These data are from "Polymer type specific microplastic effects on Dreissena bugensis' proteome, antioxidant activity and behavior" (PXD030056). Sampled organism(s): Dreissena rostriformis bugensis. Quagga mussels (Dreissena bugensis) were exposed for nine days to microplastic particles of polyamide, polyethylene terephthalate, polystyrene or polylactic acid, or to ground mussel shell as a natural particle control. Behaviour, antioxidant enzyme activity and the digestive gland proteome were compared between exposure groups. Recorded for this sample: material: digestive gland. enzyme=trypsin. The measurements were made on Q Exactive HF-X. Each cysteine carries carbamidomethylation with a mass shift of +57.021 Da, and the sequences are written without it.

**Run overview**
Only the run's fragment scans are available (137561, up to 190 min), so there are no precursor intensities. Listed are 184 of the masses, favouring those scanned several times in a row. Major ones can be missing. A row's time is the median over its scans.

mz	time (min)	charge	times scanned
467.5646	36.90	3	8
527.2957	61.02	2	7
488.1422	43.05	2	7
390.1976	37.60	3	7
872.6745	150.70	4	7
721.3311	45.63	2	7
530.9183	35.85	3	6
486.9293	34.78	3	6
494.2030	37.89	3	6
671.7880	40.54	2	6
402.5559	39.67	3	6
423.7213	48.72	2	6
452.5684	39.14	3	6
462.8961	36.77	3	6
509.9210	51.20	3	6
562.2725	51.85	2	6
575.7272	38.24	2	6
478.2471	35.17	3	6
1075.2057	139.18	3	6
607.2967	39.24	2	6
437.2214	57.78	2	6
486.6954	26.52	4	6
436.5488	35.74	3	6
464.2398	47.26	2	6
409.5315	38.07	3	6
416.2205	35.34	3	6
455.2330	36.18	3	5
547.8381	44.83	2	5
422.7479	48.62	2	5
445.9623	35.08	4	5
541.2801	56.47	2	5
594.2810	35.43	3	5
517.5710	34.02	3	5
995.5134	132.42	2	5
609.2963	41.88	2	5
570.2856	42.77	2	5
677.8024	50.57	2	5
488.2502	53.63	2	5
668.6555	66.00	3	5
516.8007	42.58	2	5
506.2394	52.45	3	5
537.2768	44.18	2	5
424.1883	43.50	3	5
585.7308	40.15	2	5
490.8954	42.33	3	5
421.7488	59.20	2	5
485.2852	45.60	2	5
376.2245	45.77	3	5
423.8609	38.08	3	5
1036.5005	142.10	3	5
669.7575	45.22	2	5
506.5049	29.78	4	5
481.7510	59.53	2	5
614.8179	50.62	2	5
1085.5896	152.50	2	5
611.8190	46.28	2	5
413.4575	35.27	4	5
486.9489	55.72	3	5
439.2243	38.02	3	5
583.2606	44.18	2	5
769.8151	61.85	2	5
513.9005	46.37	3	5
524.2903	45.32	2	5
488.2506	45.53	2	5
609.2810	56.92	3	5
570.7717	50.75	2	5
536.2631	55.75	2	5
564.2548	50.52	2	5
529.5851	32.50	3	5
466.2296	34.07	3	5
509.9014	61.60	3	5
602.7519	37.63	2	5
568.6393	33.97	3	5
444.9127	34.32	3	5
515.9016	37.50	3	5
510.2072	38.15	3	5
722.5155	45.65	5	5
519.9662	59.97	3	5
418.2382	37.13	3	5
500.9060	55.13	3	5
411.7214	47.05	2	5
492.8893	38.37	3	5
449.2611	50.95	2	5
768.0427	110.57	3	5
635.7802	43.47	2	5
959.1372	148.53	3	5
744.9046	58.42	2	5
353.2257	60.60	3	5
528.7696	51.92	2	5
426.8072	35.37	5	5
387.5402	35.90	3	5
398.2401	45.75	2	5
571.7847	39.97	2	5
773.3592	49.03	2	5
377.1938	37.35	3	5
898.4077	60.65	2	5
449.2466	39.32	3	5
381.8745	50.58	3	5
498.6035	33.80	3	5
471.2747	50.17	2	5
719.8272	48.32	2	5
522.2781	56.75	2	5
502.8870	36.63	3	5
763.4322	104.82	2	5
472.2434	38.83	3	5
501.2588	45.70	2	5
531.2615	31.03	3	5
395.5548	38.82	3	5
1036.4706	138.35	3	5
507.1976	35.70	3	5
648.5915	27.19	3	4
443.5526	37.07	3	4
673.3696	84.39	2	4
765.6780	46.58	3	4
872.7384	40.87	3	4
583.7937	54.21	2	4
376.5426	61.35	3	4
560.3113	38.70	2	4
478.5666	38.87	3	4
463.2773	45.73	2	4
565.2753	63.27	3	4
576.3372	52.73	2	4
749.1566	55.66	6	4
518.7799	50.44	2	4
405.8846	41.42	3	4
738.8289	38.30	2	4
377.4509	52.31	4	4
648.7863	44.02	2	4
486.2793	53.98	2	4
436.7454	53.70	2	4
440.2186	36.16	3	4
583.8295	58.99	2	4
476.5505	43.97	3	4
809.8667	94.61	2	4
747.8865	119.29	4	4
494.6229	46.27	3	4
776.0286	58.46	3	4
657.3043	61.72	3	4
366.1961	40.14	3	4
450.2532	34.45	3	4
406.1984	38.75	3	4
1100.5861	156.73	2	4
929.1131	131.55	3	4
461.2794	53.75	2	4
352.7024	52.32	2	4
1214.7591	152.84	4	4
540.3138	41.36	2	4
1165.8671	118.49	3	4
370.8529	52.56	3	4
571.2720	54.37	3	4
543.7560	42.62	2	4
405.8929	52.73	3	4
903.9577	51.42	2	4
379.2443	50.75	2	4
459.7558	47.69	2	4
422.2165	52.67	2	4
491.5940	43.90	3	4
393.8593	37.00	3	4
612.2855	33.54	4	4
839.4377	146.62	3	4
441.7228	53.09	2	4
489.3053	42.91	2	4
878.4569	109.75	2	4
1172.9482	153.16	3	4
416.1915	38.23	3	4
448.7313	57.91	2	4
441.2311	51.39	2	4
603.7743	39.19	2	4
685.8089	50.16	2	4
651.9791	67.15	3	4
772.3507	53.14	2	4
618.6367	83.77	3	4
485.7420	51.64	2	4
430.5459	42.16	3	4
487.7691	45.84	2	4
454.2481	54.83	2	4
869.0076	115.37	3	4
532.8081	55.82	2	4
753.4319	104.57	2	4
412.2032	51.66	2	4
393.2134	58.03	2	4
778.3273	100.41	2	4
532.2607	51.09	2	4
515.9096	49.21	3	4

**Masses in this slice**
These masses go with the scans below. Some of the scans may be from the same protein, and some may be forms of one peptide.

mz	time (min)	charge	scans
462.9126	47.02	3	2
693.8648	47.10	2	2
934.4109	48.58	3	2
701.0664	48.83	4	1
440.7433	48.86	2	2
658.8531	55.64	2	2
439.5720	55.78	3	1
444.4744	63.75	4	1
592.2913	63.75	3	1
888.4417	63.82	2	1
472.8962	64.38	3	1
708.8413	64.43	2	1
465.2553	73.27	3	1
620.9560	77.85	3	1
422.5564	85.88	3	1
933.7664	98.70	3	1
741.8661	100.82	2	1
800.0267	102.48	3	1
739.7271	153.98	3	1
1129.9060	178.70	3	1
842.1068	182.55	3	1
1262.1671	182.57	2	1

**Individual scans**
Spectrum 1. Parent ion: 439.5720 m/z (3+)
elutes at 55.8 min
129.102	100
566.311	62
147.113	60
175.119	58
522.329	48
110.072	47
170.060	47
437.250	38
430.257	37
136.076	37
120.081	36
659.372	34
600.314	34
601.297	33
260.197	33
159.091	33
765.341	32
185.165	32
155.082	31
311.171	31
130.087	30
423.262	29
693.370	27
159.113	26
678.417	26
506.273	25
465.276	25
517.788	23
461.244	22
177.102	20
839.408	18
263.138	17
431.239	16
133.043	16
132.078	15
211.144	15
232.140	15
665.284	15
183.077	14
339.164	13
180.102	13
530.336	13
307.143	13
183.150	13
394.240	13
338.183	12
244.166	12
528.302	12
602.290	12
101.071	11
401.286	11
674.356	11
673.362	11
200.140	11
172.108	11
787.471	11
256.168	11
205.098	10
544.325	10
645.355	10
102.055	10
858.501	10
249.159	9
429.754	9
Interpreted peaks: 175.12 (y(1) +R), 401.29 (y(3) +IL), 530.34 (y(4) +E), 659.37 (y(5) +E), 787.47 (y(6) +K), 394.24 (y(6)(2+)), 858.50 (y(7) +A), 429.75 (y(7)(2+)), 465.28 (y(8)(2+) +A), 102.06 (immonium E), 133.04 (immonium C(cam))
Leading candidate: NCLAAKEEILR - 90%

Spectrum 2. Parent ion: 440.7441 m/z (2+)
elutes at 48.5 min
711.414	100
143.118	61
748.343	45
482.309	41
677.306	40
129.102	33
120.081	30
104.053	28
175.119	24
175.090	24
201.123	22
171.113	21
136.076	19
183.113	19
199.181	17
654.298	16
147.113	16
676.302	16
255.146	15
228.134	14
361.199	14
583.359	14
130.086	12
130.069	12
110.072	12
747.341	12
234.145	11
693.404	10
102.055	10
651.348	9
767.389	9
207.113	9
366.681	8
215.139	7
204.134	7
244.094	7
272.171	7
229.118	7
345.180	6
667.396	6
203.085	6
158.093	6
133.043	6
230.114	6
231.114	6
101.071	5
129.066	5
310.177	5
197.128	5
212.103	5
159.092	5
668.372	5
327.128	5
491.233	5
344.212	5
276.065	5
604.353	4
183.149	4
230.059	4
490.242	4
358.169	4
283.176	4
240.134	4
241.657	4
Interpreted peaks: 147.11 (y(1) +K), 310.18 (y(2) +Y), 654.30 (y(5) +DQT), 767.39 (y(6) +L), 129.10 (y(1)-H2O), 130.09 (y(1)-NH3), 199.18 (a(2)), 101.07 (immonium Q), 136.08 (immonium Y)
Leading candidate: LLDQTYK - 40%; IIDQTYK - 40%; LTDFGLSK - 10%

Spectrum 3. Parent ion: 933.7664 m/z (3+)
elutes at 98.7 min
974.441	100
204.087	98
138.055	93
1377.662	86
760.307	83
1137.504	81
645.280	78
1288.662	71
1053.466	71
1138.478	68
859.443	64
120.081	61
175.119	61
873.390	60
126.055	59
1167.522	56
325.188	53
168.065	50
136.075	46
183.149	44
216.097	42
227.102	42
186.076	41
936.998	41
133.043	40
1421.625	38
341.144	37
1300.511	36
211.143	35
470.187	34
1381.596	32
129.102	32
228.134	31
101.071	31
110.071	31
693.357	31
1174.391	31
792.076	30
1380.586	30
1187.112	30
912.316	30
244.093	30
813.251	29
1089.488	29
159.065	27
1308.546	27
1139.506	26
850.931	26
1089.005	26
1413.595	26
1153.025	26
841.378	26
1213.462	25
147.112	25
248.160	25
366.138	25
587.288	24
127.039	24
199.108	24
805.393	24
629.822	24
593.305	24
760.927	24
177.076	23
Interpreted peaks: 175.12 (y(1) +R), 1300.51 (y(11)), 1413.60 (y(12) +I), 693.36 (b(12)(2+)), 120.08 (immonium F), 133.04 (immonium C(cam)), 136.08 (immonium Y)
Leading candidate: FPRGDEDKDLIVISGAEDDVYECR with an M+1 precursor - 60%

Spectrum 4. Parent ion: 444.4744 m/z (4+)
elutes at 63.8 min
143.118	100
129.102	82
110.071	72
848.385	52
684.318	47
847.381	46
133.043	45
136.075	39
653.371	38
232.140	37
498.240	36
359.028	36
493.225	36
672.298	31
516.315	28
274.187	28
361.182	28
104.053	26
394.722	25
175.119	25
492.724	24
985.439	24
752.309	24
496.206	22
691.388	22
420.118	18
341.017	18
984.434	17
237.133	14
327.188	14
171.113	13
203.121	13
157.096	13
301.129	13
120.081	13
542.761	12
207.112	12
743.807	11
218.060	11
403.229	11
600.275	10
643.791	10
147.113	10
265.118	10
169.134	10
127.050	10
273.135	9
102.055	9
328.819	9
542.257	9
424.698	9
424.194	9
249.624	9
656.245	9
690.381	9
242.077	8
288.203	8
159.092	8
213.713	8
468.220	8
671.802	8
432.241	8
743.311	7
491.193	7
Interpreted peaks: 175.12 (y(1) +R), 274.19 (y(2) +V), 403.23 (y(3) +E), 516.32 (y(4) +L), 653.37 (y(5) +H), 327.19 (y(5)(2+)), 432.24 (y(7)-NH3(2+)), 203.12 (a(2)), 102.06 (immonium E), 104.05 (immonium M), 110.07 (immonium H), 136.08 (immonium Y)
Leading candidate: MVKEYEDQVHLEVR - 90%
Probably mixed in: VGICGSDVHYWHEGR [z=4] - 157.10 (b(2)), 232.14 (y(2)), 361.18 (y(3)), 498.24 (y(4)), 684.32 (y(5)), 847.38 (y(6)), 984.43 (y(7))

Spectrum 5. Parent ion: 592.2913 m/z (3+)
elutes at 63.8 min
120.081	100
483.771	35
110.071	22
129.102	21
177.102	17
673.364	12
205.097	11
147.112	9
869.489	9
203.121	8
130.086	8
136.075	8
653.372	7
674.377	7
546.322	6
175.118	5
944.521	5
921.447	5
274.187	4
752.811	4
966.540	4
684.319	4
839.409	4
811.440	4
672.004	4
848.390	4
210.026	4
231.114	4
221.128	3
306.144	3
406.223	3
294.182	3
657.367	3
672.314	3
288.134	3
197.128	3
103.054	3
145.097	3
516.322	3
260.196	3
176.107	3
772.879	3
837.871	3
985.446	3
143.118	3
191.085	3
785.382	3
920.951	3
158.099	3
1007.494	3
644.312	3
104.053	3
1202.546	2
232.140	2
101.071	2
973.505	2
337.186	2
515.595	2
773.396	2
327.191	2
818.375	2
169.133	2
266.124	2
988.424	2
Same neutral mass as scan 4, in a different charge state and at about the same time. Shared peaks include scan 4's y(1), y(2), y(4), y(5) and y(5)(2+).
Interpreted peaks: 175.12 (y(1) +R), 274.19 (y(2) +V), 516.32 (y(4) +LE), 653.37 (y(5) +H), 327.19 (y(5)(2+)), 644.31 (y(10)(2+)), 772.88 (y(12)(2+) +KE), 515.60 (y(12)(3+)), 231.11 (b(2) +MV), 203.12 (a(2)), 101.07 (immonium Q), 104.05 (immonium M), 110.07 (immonium H), 136.08 (immonium Y)
Leading candidate: MVKEYEDQVHLEVR - 90%

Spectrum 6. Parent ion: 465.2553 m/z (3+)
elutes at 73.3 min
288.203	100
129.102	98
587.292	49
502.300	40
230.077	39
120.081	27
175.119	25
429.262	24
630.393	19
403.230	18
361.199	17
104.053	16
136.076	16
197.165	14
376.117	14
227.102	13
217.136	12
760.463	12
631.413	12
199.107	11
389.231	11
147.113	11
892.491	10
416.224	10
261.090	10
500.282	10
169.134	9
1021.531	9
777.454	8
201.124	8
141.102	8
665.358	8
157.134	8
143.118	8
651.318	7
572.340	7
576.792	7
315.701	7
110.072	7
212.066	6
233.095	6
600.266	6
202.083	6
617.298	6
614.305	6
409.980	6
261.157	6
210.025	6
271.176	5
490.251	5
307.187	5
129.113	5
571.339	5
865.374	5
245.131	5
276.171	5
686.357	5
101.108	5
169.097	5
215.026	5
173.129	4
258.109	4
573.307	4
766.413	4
Interpreted peaks: 175.12 (y(1) +R), 288.20 (y(2) +L), 403.23 (y(3) +D), 502.30 (y(4) +V), 630.39 (y(5) +K), 315.70 (y(5)(2+)), 777.45 (y(6) +F), 389.23 (y(6)(2+)), 892.49 (y(7) +D), 1021.53 (y(8) +E), 576.79 (y(9)(2+) +M), 617.30 (b(5)), 271.18 (y(2)-NH3), 307.19 (y(5)-NH3(2+)), 600.27 (b(5)-NH3), 101.11 (a(1)), 376.12 (MED internal), 104.05 (immonium M), 120.08 (immonium F), 129.11 (immonium R)
Leading candidate: KIMEDFKVDLR - 99%

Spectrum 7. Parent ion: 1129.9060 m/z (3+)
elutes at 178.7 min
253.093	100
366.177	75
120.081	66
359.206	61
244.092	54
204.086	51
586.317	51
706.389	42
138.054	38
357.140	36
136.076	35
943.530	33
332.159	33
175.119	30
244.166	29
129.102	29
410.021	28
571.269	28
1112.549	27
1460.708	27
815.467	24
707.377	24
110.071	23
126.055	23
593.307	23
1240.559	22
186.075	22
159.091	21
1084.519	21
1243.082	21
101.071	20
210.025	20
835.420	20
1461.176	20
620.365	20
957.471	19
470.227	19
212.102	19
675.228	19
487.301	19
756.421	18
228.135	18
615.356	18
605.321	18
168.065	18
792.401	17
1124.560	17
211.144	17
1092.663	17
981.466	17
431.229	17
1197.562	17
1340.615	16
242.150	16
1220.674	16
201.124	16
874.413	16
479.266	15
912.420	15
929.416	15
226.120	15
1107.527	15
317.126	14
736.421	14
Interpreted peaks: 175.12 (y(1) +R), 359.21 (y(3) +PS), 487.30 (y(4) +K), 615.36 (y(5) +Q), 815.47 (y(7) +SL), 943.53 (y(8) +Q), 253.09 (b(2) +DH), 366.18 (b(3) +L), 479.27 (b(4) +L), 593.31 (b(5) +N), 706.39 (b(6) +I), 835.42 (b(7) +E), 101.07 (immonium Q), 110.07 (immonium H), 120.08 (immonium F), 136.08 (immonium Y)
Leading candidate: DHLLNIEEEFLQDVIDNEYIQSLQKPSR with an M+2 precursor - 85%

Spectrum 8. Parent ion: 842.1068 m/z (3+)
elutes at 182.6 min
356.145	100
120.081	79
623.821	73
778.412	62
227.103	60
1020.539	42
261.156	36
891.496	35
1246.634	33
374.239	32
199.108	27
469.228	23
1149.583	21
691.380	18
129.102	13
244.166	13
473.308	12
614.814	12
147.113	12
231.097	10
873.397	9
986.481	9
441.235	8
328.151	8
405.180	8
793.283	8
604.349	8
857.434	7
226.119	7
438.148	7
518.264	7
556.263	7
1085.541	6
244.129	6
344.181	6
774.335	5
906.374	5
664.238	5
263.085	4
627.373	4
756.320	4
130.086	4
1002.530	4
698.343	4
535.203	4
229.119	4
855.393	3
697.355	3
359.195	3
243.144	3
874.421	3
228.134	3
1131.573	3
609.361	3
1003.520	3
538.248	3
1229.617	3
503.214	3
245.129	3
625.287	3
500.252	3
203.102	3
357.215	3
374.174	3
Interpreted peaks: 147.11 (y(1) +K), 244.17 (y(2) +P), 359.20 (y(3) +D), 857.43 (y(8)), 986.48 (y(9) +E), 1085.54 (y(10) +V), 231.10 (b(2) +TE), 344.18 (b(3) +I), 627.37 (b(6) +LGL), 129.10 (y(1)-H2O), 130.09 (y(1)-NH3), 441.24 (y(4)-NH3), 609.36 (b(6)-H2O), 203.10 (a(2))
Leading candidate: TEILGLIQDLDN[Deamidated]IVEGEVNVDPK - 55%; TEILGLIQ[Deamidated]DLDNIVEGEVNVDPK - 15%; TEILGLIQDLDNIVEGEVNVDPK with an M+1 precursor - 10%

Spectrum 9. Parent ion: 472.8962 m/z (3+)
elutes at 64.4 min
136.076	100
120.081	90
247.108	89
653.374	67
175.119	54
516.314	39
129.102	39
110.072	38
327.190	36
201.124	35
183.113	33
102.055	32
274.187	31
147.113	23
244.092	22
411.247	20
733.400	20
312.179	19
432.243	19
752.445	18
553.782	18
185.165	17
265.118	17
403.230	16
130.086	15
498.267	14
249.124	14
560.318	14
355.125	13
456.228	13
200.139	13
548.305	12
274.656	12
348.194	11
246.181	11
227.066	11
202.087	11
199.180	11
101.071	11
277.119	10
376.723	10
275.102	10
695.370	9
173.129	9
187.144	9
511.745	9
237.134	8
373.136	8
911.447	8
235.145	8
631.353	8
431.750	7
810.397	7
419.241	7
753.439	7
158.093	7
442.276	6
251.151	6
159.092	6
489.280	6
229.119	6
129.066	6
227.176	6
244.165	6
Against scan 5, the neutral mass is about 358.19 Da lighter. Recurring here: that scan's y(1), y(2), y(4), y(5) and y(5)(2+).
Interpreted peaks: 175.12 (y(1) +R), 274.19 (y(2) +V), 403.23 (y(3) +E), 516.31 (y(4) +L), 653.37 (y(5) +H), 327.19 (y(5)(2+)), 752.45 (y(6) +V), 376.72 (y(6)(2+)), 498.27 (y(8)(2+) +DQ), 158.09 (y(1)-NH3), 431.75 (y(7)-H2O(2+)), 432.24 (y(7)-NH3(2+)), 553.78 (y(9)-H2O(2+)), 275.10 (b(2)-H2O), 102.06 (a(1)), 265.12 (a(2)), 201.12 (EV-CO internal), 229.12 (EV internal), 237.13 (VH internal), 244.09 (DQ internal), 251.15 (HL internal), 355.13 (EDQ-H2O internal), 373.14 (EDQ internal), 101.07 (immonium Q), 110.07 (immonium H), 136.08 (immonium Y)
Leading candidate: EYEDQVHLEVR - 99%

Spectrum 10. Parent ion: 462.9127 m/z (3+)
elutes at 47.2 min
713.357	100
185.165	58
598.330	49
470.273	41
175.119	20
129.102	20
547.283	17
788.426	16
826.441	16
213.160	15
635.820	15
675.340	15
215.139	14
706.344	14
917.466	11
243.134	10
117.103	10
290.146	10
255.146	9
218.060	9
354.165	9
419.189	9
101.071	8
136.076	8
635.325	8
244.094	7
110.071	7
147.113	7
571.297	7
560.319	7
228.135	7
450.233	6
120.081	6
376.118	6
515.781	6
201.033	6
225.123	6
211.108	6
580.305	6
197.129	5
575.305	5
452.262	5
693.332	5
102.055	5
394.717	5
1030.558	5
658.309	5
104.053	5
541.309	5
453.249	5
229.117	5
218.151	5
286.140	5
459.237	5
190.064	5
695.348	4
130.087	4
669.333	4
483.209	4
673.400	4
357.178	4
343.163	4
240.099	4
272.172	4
Interpreted peaks: 175.12 (y(1) +R), 290.15 (y(2) +D), 419.19 (y(3) +E), 547.28 (y(4) +K), 675.34 (y(5) +Q), 788.43 (y(6) +L), 394.72 (y(6)(2+)), 917.47 (y(7) +E), 459.24 (y(7)(2+)), 1030.56 (y(8) +L), 515.78 (y(8)(2+)), 580.31 (y(9)(2+) +E), 228.14 (b(2) +VQ), 357.18 (b(3) +E), 658.31 (y(5)-NH3), 450.23 (y(7)-H2O(2+)), 571.30 (y(9)-H2O(2+)), 635.33 (y(10)-H2O(2+)), 635.82 (y(10)-NH3(2+)), 211.11 (b(2)-NH3), 101.07 (immonium Q), 102.06 (immonium E)
Leading candidate: VQELELQKEDR - 99%

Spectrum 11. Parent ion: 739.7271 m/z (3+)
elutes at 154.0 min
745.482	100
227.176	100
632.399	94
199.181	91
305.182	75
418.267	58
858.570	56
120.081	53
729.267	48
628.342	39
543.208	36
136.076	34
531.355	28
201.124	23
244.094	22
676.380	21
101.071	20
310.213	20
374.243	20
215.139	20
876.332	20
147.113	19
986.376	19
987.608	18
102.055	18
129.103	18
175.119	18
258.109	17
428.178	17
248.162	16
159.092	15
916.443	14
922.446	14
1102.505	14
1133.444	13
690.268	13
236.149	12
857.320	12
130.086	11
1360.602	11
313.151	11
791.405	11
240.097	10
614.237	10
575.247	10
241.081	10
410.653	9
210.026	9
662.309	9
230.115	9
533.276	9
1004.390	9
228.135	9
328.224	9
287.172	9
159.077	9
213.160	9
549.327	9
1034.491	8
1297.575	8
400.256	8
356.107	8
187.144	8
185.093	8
Interpreted peaks: 147.11 (y(1) +K), 248.16 (y(2) +T), 305.18 (y(3) +G), 418.27 (y(4) +I), 531.36 (y(5) +I), 632.40 (y(6) +T), 745.48 (y(7) +I), 858.57 (y(8) +L), 987.61 (y(9) +E), 227.18 (b(2) +II), 374.24 (b(3) +F), 916.44 (b(8)), 1102.51 (b(10) +AD), 129.10 (y(1)-H2O), 130.09 (y(1)-NH3), 287.17 (y(3)-H2O), 400.26 (y(4)-H2O), 201.12 (y(4)-NH3(2+)), 549.33 (y(10)-H2O(2+)), 199.18 (a(2)), 159.08 (GT internal), 185.09 (PS internal), 187.14 (IT-CO internal), 215.14 (IT internal), 230.12 (QE-CO internal), 240.10 (QE-H2O internal), 244.09 (QD internal), 258.11 (QE internal), 310.21 (LIT-H2O internal), 313.15 (PSQ internal), 328.22 (LIT internal), 428.18 (PSQD internal), 543.21 (PSQDD internal), 101.07 (immonium Q), 102.06 (immonium E), 120.08 (immonium F)
Leading candidate: IIFPSQDDADQELITIIGTK - 99%

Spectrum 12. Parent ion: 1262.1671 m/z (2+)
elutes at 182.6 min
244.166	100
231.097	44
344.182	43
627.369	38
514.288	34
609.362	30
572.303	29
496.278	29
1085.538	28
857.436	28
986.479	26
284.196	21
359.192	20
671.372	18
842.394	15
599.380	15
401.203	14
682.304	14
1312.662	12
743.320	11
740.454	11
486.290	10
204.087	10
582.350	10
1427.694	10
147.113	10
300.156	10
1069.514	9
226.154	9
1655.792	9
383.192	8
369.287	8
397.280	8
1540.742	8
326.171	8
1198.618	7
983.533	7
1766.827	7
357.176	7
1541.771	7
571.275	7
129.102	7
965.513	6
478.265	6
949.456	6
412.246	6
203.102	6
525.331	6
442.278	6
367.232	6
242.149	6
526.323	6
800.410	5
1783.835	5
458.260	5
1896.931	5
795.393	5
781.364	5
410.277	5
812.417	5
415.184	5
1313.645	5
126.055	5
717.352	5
Interpreted peaks: 147.11 (y(1) +K), 244.17 (y(2) +P), 359.19 (y(3) +D), 458.26 (y(4) +V), 572.30 (y(5) +N), 671.37 (y(6) +V), 800.41 (y(7) +E), 857.44 (y(8) +G), 986.48 (y(9) +E), 1085.54 (y(10) +V), 1198.62 (y(11) +I), 1312.66 (y(12) +N), 1427.69 (y(13) +D), 1655.79 (y(15) +DL), 1896.93 (y(17) +IQ), 231.10 (b(2) +TE), 344.18 (b(3) +I), 514.29 (b(5) +LG), 627.37 (b(6) +L), 740.45 (b(7) +I), 983.53 (b(9) +QD), 129.10 (y(1)-H2O), 226.15 (y(2)-H2O), 1766.83 (y(16)-NH3), 326.17 (b(3)-H2O), 496.28 (b(5)-H2O), 609.36 (b(6)-H2O), 203.10 (a(2)), 486.29 (a(5)), 242.15 (IQ internal), 284.20 (ILG internal), 357.18 (IQD internal), 397.28 (ILGL internal), 415.18 (VEGE internal)
Leading candidate: TEILGLIQDLDNIVEGEVNVDPK - 95%

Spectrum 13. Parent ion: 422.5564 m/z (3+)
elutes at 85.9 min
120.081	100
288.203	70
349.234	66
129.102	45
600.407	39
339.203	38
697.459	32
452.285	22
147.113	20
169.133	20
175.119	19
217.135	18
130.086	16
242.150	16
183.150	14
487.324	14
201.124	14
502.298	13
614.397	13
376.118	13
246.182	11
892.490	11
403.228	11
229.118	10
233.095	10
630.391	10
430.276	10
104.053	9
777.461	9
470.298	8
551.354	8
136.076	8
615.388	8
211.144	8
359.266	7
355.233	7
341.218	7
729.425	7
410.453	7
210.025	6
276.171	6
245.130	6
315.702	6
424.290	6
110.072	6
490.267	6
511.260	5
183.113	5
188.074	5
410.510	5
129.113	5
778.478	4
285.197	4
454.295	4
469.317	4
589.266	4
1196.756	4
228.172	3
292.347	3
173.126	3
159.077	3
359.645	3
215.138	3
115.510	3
Relative to scan 6, the neutral mass is about 128.10 Da lighter. The peaks in common include that scan's y(1), y(2), y(3), y(4), y(5), y(5)(2+), y(6) and y(7).
Interpreted peaks: 175.12 (y(1) +R), 288.20 (y(2) +L), 403.23 (y(3) +D), 502.30 (y(4) +V), 630.39 (y(5) +K), 315.70 (y(5)(2+)), 777.46 (y(6) +F), 892.49 (y(7) +D), 511.26 (y(8)(2+) +E), 245.13 (b(2) +IM), 217.14 (a(2)), 376.12 (MED internal), 490.27 (DFKV internal), 104.05 (immonium M), 120.08 (immonium F), 129.11 (immonium R)
Leading candidate: IMEDFKVDLR - 99%

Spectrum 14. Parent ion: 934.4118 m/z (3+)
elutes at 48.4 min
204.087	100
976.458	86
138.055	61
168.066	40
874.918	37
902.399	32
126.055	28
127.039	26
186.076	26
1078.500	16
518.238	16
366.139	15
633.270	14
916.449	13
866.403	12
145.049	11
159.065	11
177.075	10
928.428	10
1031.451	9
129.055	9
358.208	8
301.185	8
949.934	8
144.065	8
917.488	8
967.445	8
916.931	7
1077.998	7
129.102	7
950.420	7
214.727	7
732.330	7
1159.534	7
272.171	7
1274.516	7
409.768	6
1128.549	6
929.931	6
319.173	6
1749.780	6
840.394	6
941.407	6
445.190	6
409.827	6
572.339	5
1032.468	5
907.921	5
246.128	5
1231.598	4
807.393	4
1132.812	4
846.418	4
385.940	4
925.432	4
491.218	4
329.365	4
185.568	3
Interpreted peaks: 319.17 (y(3) +SGR), 491.22 (y(5) +GD), 902.40 (y(9)), 1031.45 (y(10) +E), 1274.52 (y(13) +GDA), 1128.55 (b(10)), 949.93 (b(18)(2+)), 941.41 (b(18)-NH3(2+)), 928.43 (p-NH3(3+))
Leading candidate: FPDRPANDKSPTEAGDAEPAENGDSGR with an M+1 precursor - 45%; FPDRPAN[Deamidated]DKSPTEAGDAEPAENGDSGR - 15%

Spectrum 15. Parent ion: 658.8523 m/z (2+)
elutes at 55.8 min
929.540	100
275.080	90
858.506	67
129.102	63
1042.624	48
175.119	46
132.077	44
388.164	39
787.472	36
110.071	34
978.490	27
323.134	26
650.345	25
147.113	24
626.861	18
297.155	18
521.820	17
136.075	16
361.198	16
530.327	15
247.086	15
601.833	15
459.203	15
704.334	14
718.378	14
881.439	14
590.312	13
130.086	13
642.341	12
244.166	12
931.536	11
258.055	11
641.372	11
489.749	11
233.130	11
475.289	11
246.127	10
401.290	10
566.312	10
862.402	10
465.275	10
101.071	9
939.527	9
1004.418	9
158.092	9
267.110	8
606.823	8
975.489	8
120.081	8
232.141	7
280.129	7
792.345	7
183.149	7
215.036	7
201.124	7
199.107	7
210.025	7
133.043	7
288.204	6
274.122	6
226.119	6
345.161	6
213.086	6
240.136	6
Same neutral mass as scan 1, at another charge and at about the same time. Shared peaks include that scan's y(1), y(3), y(4), y(6), y(7) and y(8)(2+).
Interpreted peaks: 175.12 (y(1) +R), 288.20 (y(2) +L), 401.29 (y(3) +I), 530.33 (y(4) +E), 787.47 (y(6) +KE), 858.51 (y(7) +A), 929.54 (y(8) +A), 465.28 (y(8)(2+)), 1042.62 (y(9) +L), 521.82 (y(9)(2+)), 601.83 (y(10)(2+) +C), 275.08 (b(2) +NC), 388.16 (b(3) +L), 459.20 (b(4) +A), 158.09 (y(1)-NH3), 641.37 (y(5)-H2O), 642.34 (y(5)-NH3), 258.06 (b(2)-NH3), 247.09 (a(2)), 650.35 (p-NH3(2+)), 246.13 (CL-CO internal), 274.12 (CL internal), 345.16 (CLA internal), 133.04 (immonium C(cam))
Leading candidate: NCLAAKEEILR - 99%

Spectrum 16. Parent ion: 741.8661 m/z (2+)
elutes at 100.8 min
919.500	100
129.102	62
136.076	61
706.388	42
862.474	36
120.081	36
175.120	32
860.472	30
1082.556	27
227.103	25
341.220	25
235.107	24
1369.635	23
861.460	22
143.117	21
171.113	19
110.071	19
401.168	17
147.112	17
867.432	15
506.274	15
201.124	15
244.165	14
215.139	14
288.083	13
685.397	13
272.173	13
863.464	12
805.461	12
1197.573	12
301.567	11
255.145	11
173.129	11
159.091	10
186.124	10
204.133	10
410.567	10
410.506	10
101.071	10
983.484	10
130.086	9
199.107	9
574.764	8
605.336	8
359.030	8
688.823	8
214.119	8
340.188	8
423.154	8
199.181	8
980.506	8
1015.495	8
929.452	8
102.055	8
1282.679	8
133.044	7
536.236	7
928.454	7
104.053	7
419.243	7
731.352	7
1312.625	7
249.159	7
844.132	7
Interpreted peaks: 175.12 (y(1) +R), 272.17 (y(2) +P), 419.24 (y(3) +F), 506.27 (y(4) +S), 605.34 (y(5) +V), 706.39 (y(6) +T), 805.46 (y(7) +V), 862.47 (y(8) +G), 919.50 (y(9) +G), 1082.56 (y(10) +Y), 1197.57 (y(11) +D), 1312.63 (y(12) +D), 1369.64 (y(13) +G), 171.11 (b(2) +IG), 401.17 (b(4) +DD), 255.15 (y(2)-NH3), 143.12 (a(2)), 173.13 (VT-CO internal), 201.12 (VT internal), 214.12 (GGV internal), 235.11 (SF internal), 288.08 (GDD internal), 120.08 (immonium F), 136.08 (immonium Y)
Leading candidate: IGDDYGGVTVSFPR - 99%

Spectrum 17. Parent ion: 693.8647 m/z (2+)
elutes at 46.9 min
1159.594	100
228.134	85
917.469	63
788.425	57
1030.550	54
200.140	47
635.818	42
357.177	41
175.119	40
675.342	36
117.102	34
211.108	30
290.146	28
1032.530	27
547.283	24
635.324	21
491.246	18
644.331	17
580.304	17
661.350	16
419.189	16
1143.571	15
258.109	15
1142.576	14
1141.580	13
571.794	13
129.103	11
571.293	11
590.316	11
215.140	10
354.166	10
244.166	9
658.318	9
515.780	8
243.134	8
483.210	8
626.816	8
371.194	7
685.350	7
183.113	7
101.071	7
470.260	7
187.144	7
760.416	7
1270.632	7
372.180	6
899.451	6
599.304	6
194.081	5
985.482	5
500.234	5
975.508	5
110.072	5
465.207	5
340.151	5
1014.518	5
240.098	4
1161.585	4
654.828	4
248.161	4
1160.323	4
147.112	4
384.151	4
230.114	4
Same neutral mass as scan 10, at another charge and at about the same time. Shared peaks include scan 10's y(3), y(4), y(5), y(6), y(7), y(8), y(8)(2+) and y(9)(2+).
Interpreted peaks: 175.12 (y(1) +R), 290.15 (y(2) +D), 419.19 (y(3) +E), 547.28 (y(4) +K), 675.34 (y(5) +Q), 788.43 (y(6) +L), 917.47 (y(7) +E), 1030.55 (y(8) +L), 515.78 (y(8)(2+)), 1159.59 (y(9) +E), 580.30 (y(9)(2+)), 644.33 (y(10)(2+) +Q), 228.13 (b(2) +VQ), 357.18 (b(3) +E), 470.26 (b(4) +L), 599.30 (b(5) +E), 658.32 (y(5)-NH3), 899.45 (y(7)-H2O), 1141.58 (y(9)-H2O), 1142.58 (y(9)-NH3), 571.29 (y(9)-H2O(2+)), 571.79 (y(9)-NH3(2+)), 1270.63 (y(10)-NH3), 635.32 (y(10)-H2O(2+)), 635.82 (y(10)-NH3(2+)), 211.11 (b(2)-NH3), 340.15 (b(3)-NH3), 200.14 (a(2)), 685.35 (p-NH3(2+)), 215.14 (EL-CO internal), 230.11 (QE-CO internal), 240.10 (QE-H2O internal), 243.13 (EL internal), 258.11 (QE internal), 354.17 (ELE-H2O internal), 371.19 (QEL internal), 372.18 (ELE internal), 500.23 (QELE internal), 101.07 (immonium Q), 1143.57 (y(9)-NH3 iso1)
Leading candidate: VQELELQKEDR - 99%

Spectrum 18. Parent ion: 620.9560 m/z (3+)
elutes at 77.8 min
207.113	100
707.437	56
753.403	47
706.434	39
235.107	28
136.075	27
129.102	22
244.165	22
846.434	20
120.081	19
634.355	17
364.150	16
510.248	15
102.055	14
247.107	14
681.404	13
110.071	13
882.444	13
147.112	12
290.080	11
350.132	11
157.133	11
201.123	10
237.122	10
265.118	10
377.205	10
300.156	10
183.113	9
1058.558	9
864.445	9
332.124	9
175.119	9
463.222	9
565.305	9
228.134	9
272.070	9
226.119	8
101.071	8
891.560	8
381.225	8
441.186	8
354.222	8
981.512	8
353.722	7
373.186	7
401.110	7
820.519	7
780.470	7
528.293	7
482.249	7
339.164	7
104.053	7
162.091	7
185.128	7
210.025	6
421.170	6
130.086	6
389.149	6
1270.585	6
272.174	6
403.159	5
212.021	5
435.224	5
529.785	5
Interpreted peaks: -
Leading candidate: no confident match

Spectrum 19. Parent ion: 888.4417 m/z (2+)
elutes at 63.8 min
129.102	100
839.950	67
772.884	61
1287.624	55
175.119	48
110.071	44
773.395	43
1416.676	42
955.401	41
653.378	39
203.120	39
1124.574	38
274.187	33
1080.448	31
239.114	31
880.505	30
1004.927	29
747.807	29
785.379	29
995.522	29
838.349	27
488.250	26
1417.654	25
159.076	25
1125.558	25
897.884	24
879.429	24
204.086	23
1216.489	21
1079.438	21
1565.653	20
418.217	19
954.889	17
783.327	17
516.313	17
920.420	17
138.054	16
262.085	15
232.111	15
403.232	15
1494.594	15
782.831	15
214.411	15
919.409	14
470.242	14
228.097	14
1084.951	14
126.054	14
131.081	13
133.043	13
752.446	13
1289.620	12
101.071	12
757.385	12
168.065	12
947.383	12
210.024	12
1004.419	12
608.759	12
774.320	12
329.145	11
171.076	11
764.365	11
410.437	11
Interpreted peaks: 175.12 (y(1) +R), 274.19 (y(2) +V), 403.23 (y(3) +E), 516.31 (y(4) +L), 653.38 (y(5) +H), 752.45 (y(6) +V), 880.51 (y(7) +Q), 995.52 (y(8) +D), 1124.57 (y(9) +E), 1287.62 (y(10) +Y), 1416.68 (y(11) +E), 772.88 (y(12)(2+) +K), 488.25 (b(4)), 764.37 (y(12)-NH3(2+)), 470.24 (b(4)-H2O), 203.12 (a(2)), 879.43 (p-NH3(2+)), 101.07 (immonium Q), 110.07 (immonium H)
Leading candidate: MVKEYEDQVHLEVR with an M+1 precursor - 99%

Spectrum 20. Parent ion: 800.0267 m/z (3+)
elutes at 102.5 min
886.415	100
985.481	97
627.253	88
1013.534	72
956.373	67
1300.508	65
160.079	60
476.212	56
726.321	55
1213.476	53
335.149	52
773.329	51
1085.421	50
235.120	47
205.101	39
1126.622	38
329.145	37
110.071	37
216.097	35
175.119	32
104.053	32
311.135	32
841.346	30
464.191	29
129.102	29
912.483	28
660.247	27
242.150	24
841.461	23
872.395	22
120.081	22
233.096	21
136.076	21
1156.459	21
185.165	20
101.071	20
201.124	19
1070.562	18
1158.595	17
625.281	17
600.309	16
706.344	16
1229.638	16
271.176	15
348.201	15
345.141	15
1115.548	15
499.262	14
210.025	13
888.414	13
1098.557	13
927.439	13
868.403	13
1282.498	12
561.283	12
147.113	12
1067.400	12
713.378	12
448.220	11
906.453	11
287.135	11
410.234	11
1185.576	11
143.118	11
Interpreted peaks: 175.12 (y(1) +R), 335.15 (y(2) +C), 464.19 (y(3) +E), 627.25 (y(4) +Y), 726.32 (y(5) +V), 841.35 (y(6) +D), 956.37 (y(7) +D), 1085.42 (y(8) +E), 1156.46 (y(9) +A), 1213.48 (y(10) +G), 1300.51 (y(11) +S), 927.44 (y(16)(2+)), 660.25 (b(6)), 773.33 (b(7) +L), 886.42 (b(8) +I), 985.48 (b(9) +V), 1098.56 (b(10) +I), 1067.40 (y(8)-H2O), 1282.50 (y(11)-H2O), 868.40 (b(8)-H2O), 201.12 (IS internal), 216.10 (SGA internal), 345.14 (SGAE internal), 136.08 (immonium Y)
Leading candidate: GDEDKDLIVISGAEDDVYECR - 99%

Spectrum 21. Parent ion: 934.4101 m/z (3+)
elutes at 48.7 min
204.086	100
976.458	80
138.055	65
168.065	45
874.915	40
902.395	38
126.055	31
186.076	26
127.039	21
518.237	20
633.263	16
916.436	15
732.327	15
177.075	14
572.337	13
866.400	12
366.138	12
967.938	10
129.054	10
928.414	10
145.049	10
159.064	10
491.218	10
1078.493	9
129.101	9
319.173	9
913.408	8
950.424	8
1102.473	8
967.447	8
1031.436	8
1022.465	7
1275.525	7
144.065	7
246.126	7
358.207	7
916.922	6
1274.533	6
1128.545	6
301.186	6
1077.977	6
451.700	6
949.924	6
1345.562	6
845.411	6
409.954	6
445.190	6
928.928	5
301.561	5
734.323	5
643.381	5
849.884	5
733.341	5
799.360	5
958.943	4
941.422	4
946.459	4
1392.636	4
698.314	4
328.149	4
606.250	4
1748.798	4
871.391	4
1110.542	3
Interpreted peaks: 319.17 (y(3) +SGR), 491.22 (y(5) +GD), 902.40 (y(9)), 451.70 (y(9)(2+)), 1031.44 (y(10) +E), 1102.47 (y(11) +A), 1274.53 (y(13) +GD), 1345.56 (y(14) +A), 913.41 (b(8)), 1128.55 (b(10) +KS), 849.88 (b(16)(2+)), 949.92 (b(18)(2+) +AE), 1110.54 (b(10)-H2O), 941.42 (b(18)-NH3(2+)), 928.41 (p-NH3(3+)), 950.42 (b(18)(2+) iso1)
Leading candidate: FPDRPANDKSPTEAGDAEPAENGDSGR with an M+1 precursor - 90%

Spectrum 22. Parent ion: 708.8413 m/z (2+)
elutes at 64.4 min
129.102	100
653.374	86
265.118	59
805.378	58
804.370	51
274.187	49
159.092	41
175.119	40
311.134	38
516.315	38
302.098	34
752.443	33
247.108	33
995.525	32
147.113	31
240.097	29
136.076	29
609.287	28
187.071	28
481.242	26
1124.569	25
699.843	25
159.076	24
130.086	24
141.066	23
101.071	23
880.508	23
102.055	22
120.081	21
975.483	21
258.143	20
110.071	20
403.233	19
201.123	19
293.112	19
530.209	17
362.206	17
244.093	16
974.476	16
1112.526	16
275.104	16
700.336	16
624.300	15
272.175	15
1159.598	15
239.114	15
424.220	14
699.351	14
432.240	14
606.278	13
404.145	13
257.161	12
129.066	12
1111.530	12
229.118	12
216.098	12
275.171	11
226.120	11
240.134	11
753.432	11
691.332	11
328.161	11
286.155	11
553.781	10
Same neutral mass as scan 9, at another charge and at about the same time. Shared peaks include scan 9's y(1), y(2), y(3), y(4), y(5) and y(6).
Interpreted peaks: 175.12 (y(1) +R), 274.19 (y(2) +V), 403.23 (y(3) +E), 516.32 (y(4) +L), 653.37 (y(5) +H), 752.44 (y(6) +V), 880.51 (y(7) +Q), 995.53 (y(8) +D), 1124.57 (y(9) +E), 293.11 (b(2) +EY), 257.16 (y(2)-NH3), 432.24 (y(7)-NH3(2+)), 553.78 (y(9)-H2O(2+)), 275.10 (b(2)-H2O), 404.15 (b(3)-H2O), 102.06 (a(1)), 265.12 (a(2)), 699.84 (p-H2O(2+)), 700.34 (p-NH3(2+)), 101.07 (immonium Q), 110.07 (immonium H), 136.08 (immonium Y)
Leading candidate: EYEDQVHLEVR - 99%

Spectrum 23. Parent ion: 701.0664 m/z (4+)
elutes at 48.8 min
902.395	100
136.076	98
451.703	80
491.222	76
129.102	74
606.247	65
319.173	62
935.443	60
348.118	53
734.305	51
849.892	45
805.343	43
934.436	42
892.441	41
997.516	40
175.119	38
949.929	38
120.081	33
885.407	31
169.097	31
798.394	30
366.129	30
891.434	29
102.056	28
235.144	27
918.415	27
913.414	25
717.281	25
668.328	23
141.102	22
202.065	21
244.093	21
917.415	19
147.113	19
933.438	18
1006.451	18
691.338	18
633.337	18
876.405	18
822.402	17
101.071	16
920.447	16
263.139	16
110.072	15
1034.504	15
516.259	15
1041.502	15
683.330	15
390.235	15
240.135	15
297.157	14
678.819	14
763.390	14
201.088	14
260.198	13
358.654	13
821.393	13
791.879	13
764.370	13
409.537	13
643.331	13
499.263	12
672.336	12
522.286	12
Interpreted peaks: 175.12 (y(1) +R), 319.17 (y(3) +SG), 491.22 (y(5) +GD), 734.31 (y(7) +EN), 805.34 (y(8) +A), 902.40 (y(9) +P), 451.70 (y(9)(2+)), 516.26 (b(4)), 798.39 (b(7) +PAN), 913.41 (b(8) +D), 1041.50 (b(9) +K), 849.89 (b(16)(2+)), 885.41 (b(17)(2+) +A), 949.93 (b(18)(2+) +E), 717.28 (y(7)-NH3), 358.65 (y(7)-H2O(2+)), 876.41 (b(17)-H2O(2+)), 244.09 (AGD internal), 102.06 (immonium E), 120.08 (immonium F)
Leading candidate: FPDRPANDKSPTEAGDAEPAENGDSGR with an M+1 precursor - 90%

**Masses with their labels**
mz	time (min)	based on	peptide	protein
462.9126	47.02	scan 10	VQELELQKEDR	K Homology domain-containing protein (A0A9D4H8G3)
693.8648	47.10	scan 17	VQELELQKEDR	K Homology domain-containing protein (A0A9D4H8G3)
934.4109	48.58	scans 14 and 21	FPDRPANDKSPTEAGDAEPAENGDSGR with an M+1 precursor	K Homology domain-containing protein (A0A9D4H8G3)
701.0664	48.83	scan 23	FPDRPANDKSPTEAGDAEPAENGDSGR with an M+1 precursor	K Homology domain-containing protein (A0A9D4H8G3)
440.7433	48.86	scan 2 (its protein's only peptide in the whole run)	LLDQTYK (only a guess)	B box-type domain-containing protein (A0A9D4CAG0), if the peptide is right (rests on one peptide)
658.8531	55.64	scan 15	NCLAAKEEILR	K Homology domain-containing protein (A0A9D4H8G3)
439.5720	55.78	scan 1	NCLAAKEEILR	K Homology domain-containing protein (A0A9D4H8G3)
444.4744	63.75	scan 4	MVKEYEDQVHLEVR	K Homology domain-containing protein (A0A9D4H8G3)
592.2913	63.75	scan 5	MVKEYEDQVHLEVR	K Homology domain-containing protein (A0A9D4H8G3)
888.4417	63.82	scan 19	MVKEYEDQVHLEVR with an M+1 precursor	K Homology domain-containing protein (A0A9D4H8G3)
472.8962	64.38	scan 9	EYEDQVHLEVR	K Homology domain-containing protein (A0A9D4H8G3)
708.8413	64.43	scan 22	EYEDQVHLEVR	K Homology domain-containing protein (A0A9D4H8G3)
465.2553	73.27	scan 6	KIMEDFKVDLR	K Homology domain-containing protein (A0A9D4H8G3)
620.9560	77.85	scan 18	no label	-
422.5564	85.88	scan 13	IMEDFKVDLR	K Homology domain-containing protein (A0A9D4H8G3)
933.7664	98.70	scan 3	FPRGDEDKDLIVISGAEDDVYECR with an M+1 precursor (uncertain)	K Homology domain-containing protein (A0A9D4H8G3), if the peptide is right
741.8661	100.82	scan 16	IGDDYGGVTVSFPR	K Homology domain-containing protein (A0A9D4H8G3)
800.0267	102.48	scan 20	GDEDKDLIVISGAEDDVYECR	K Homology domain-containing protein (A0A9D4H8G3)
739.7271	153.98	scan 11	IIFPSQDDADQELITIIGTK	K Homology domain-containing protein (A0A9D4H8G3)
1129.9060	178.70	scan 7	DHLLNIEEEFLQDVIDNEYIQSLQKPSR with an M+2 precursor	K Homology domain-containing protein (A0A9D4H8G3)
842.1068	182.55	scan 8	TEILGLIQDLDN[Deamidated]IVEGEVNVDPK (uncertain)	K Homology domain-containing protein (A0A9D4H8G3)
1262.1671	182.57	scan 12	TEILGLIQDLDNIVEGEVNVDPK	K Homology domain-containing protein (A0A9D4H8G3)

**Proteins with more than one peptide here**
- Scans 1, 4, 5, 6, 7, 8, 9, 10, 11, 12, 13, 15, 16, 17, 19, 20, 21, 22 and 23: 12 peptides of K Homology domain-containing protein (DPMN_129122, A0A9D4H8G3, Dreissena polymorpha). These scans cover residues 683-702, 710-732, 748-761, 831-857, 948-958, 1017-1041, 1060-1070 and 1074-1122 of its 1188 residues. Scans 3 and 14 may belong here too.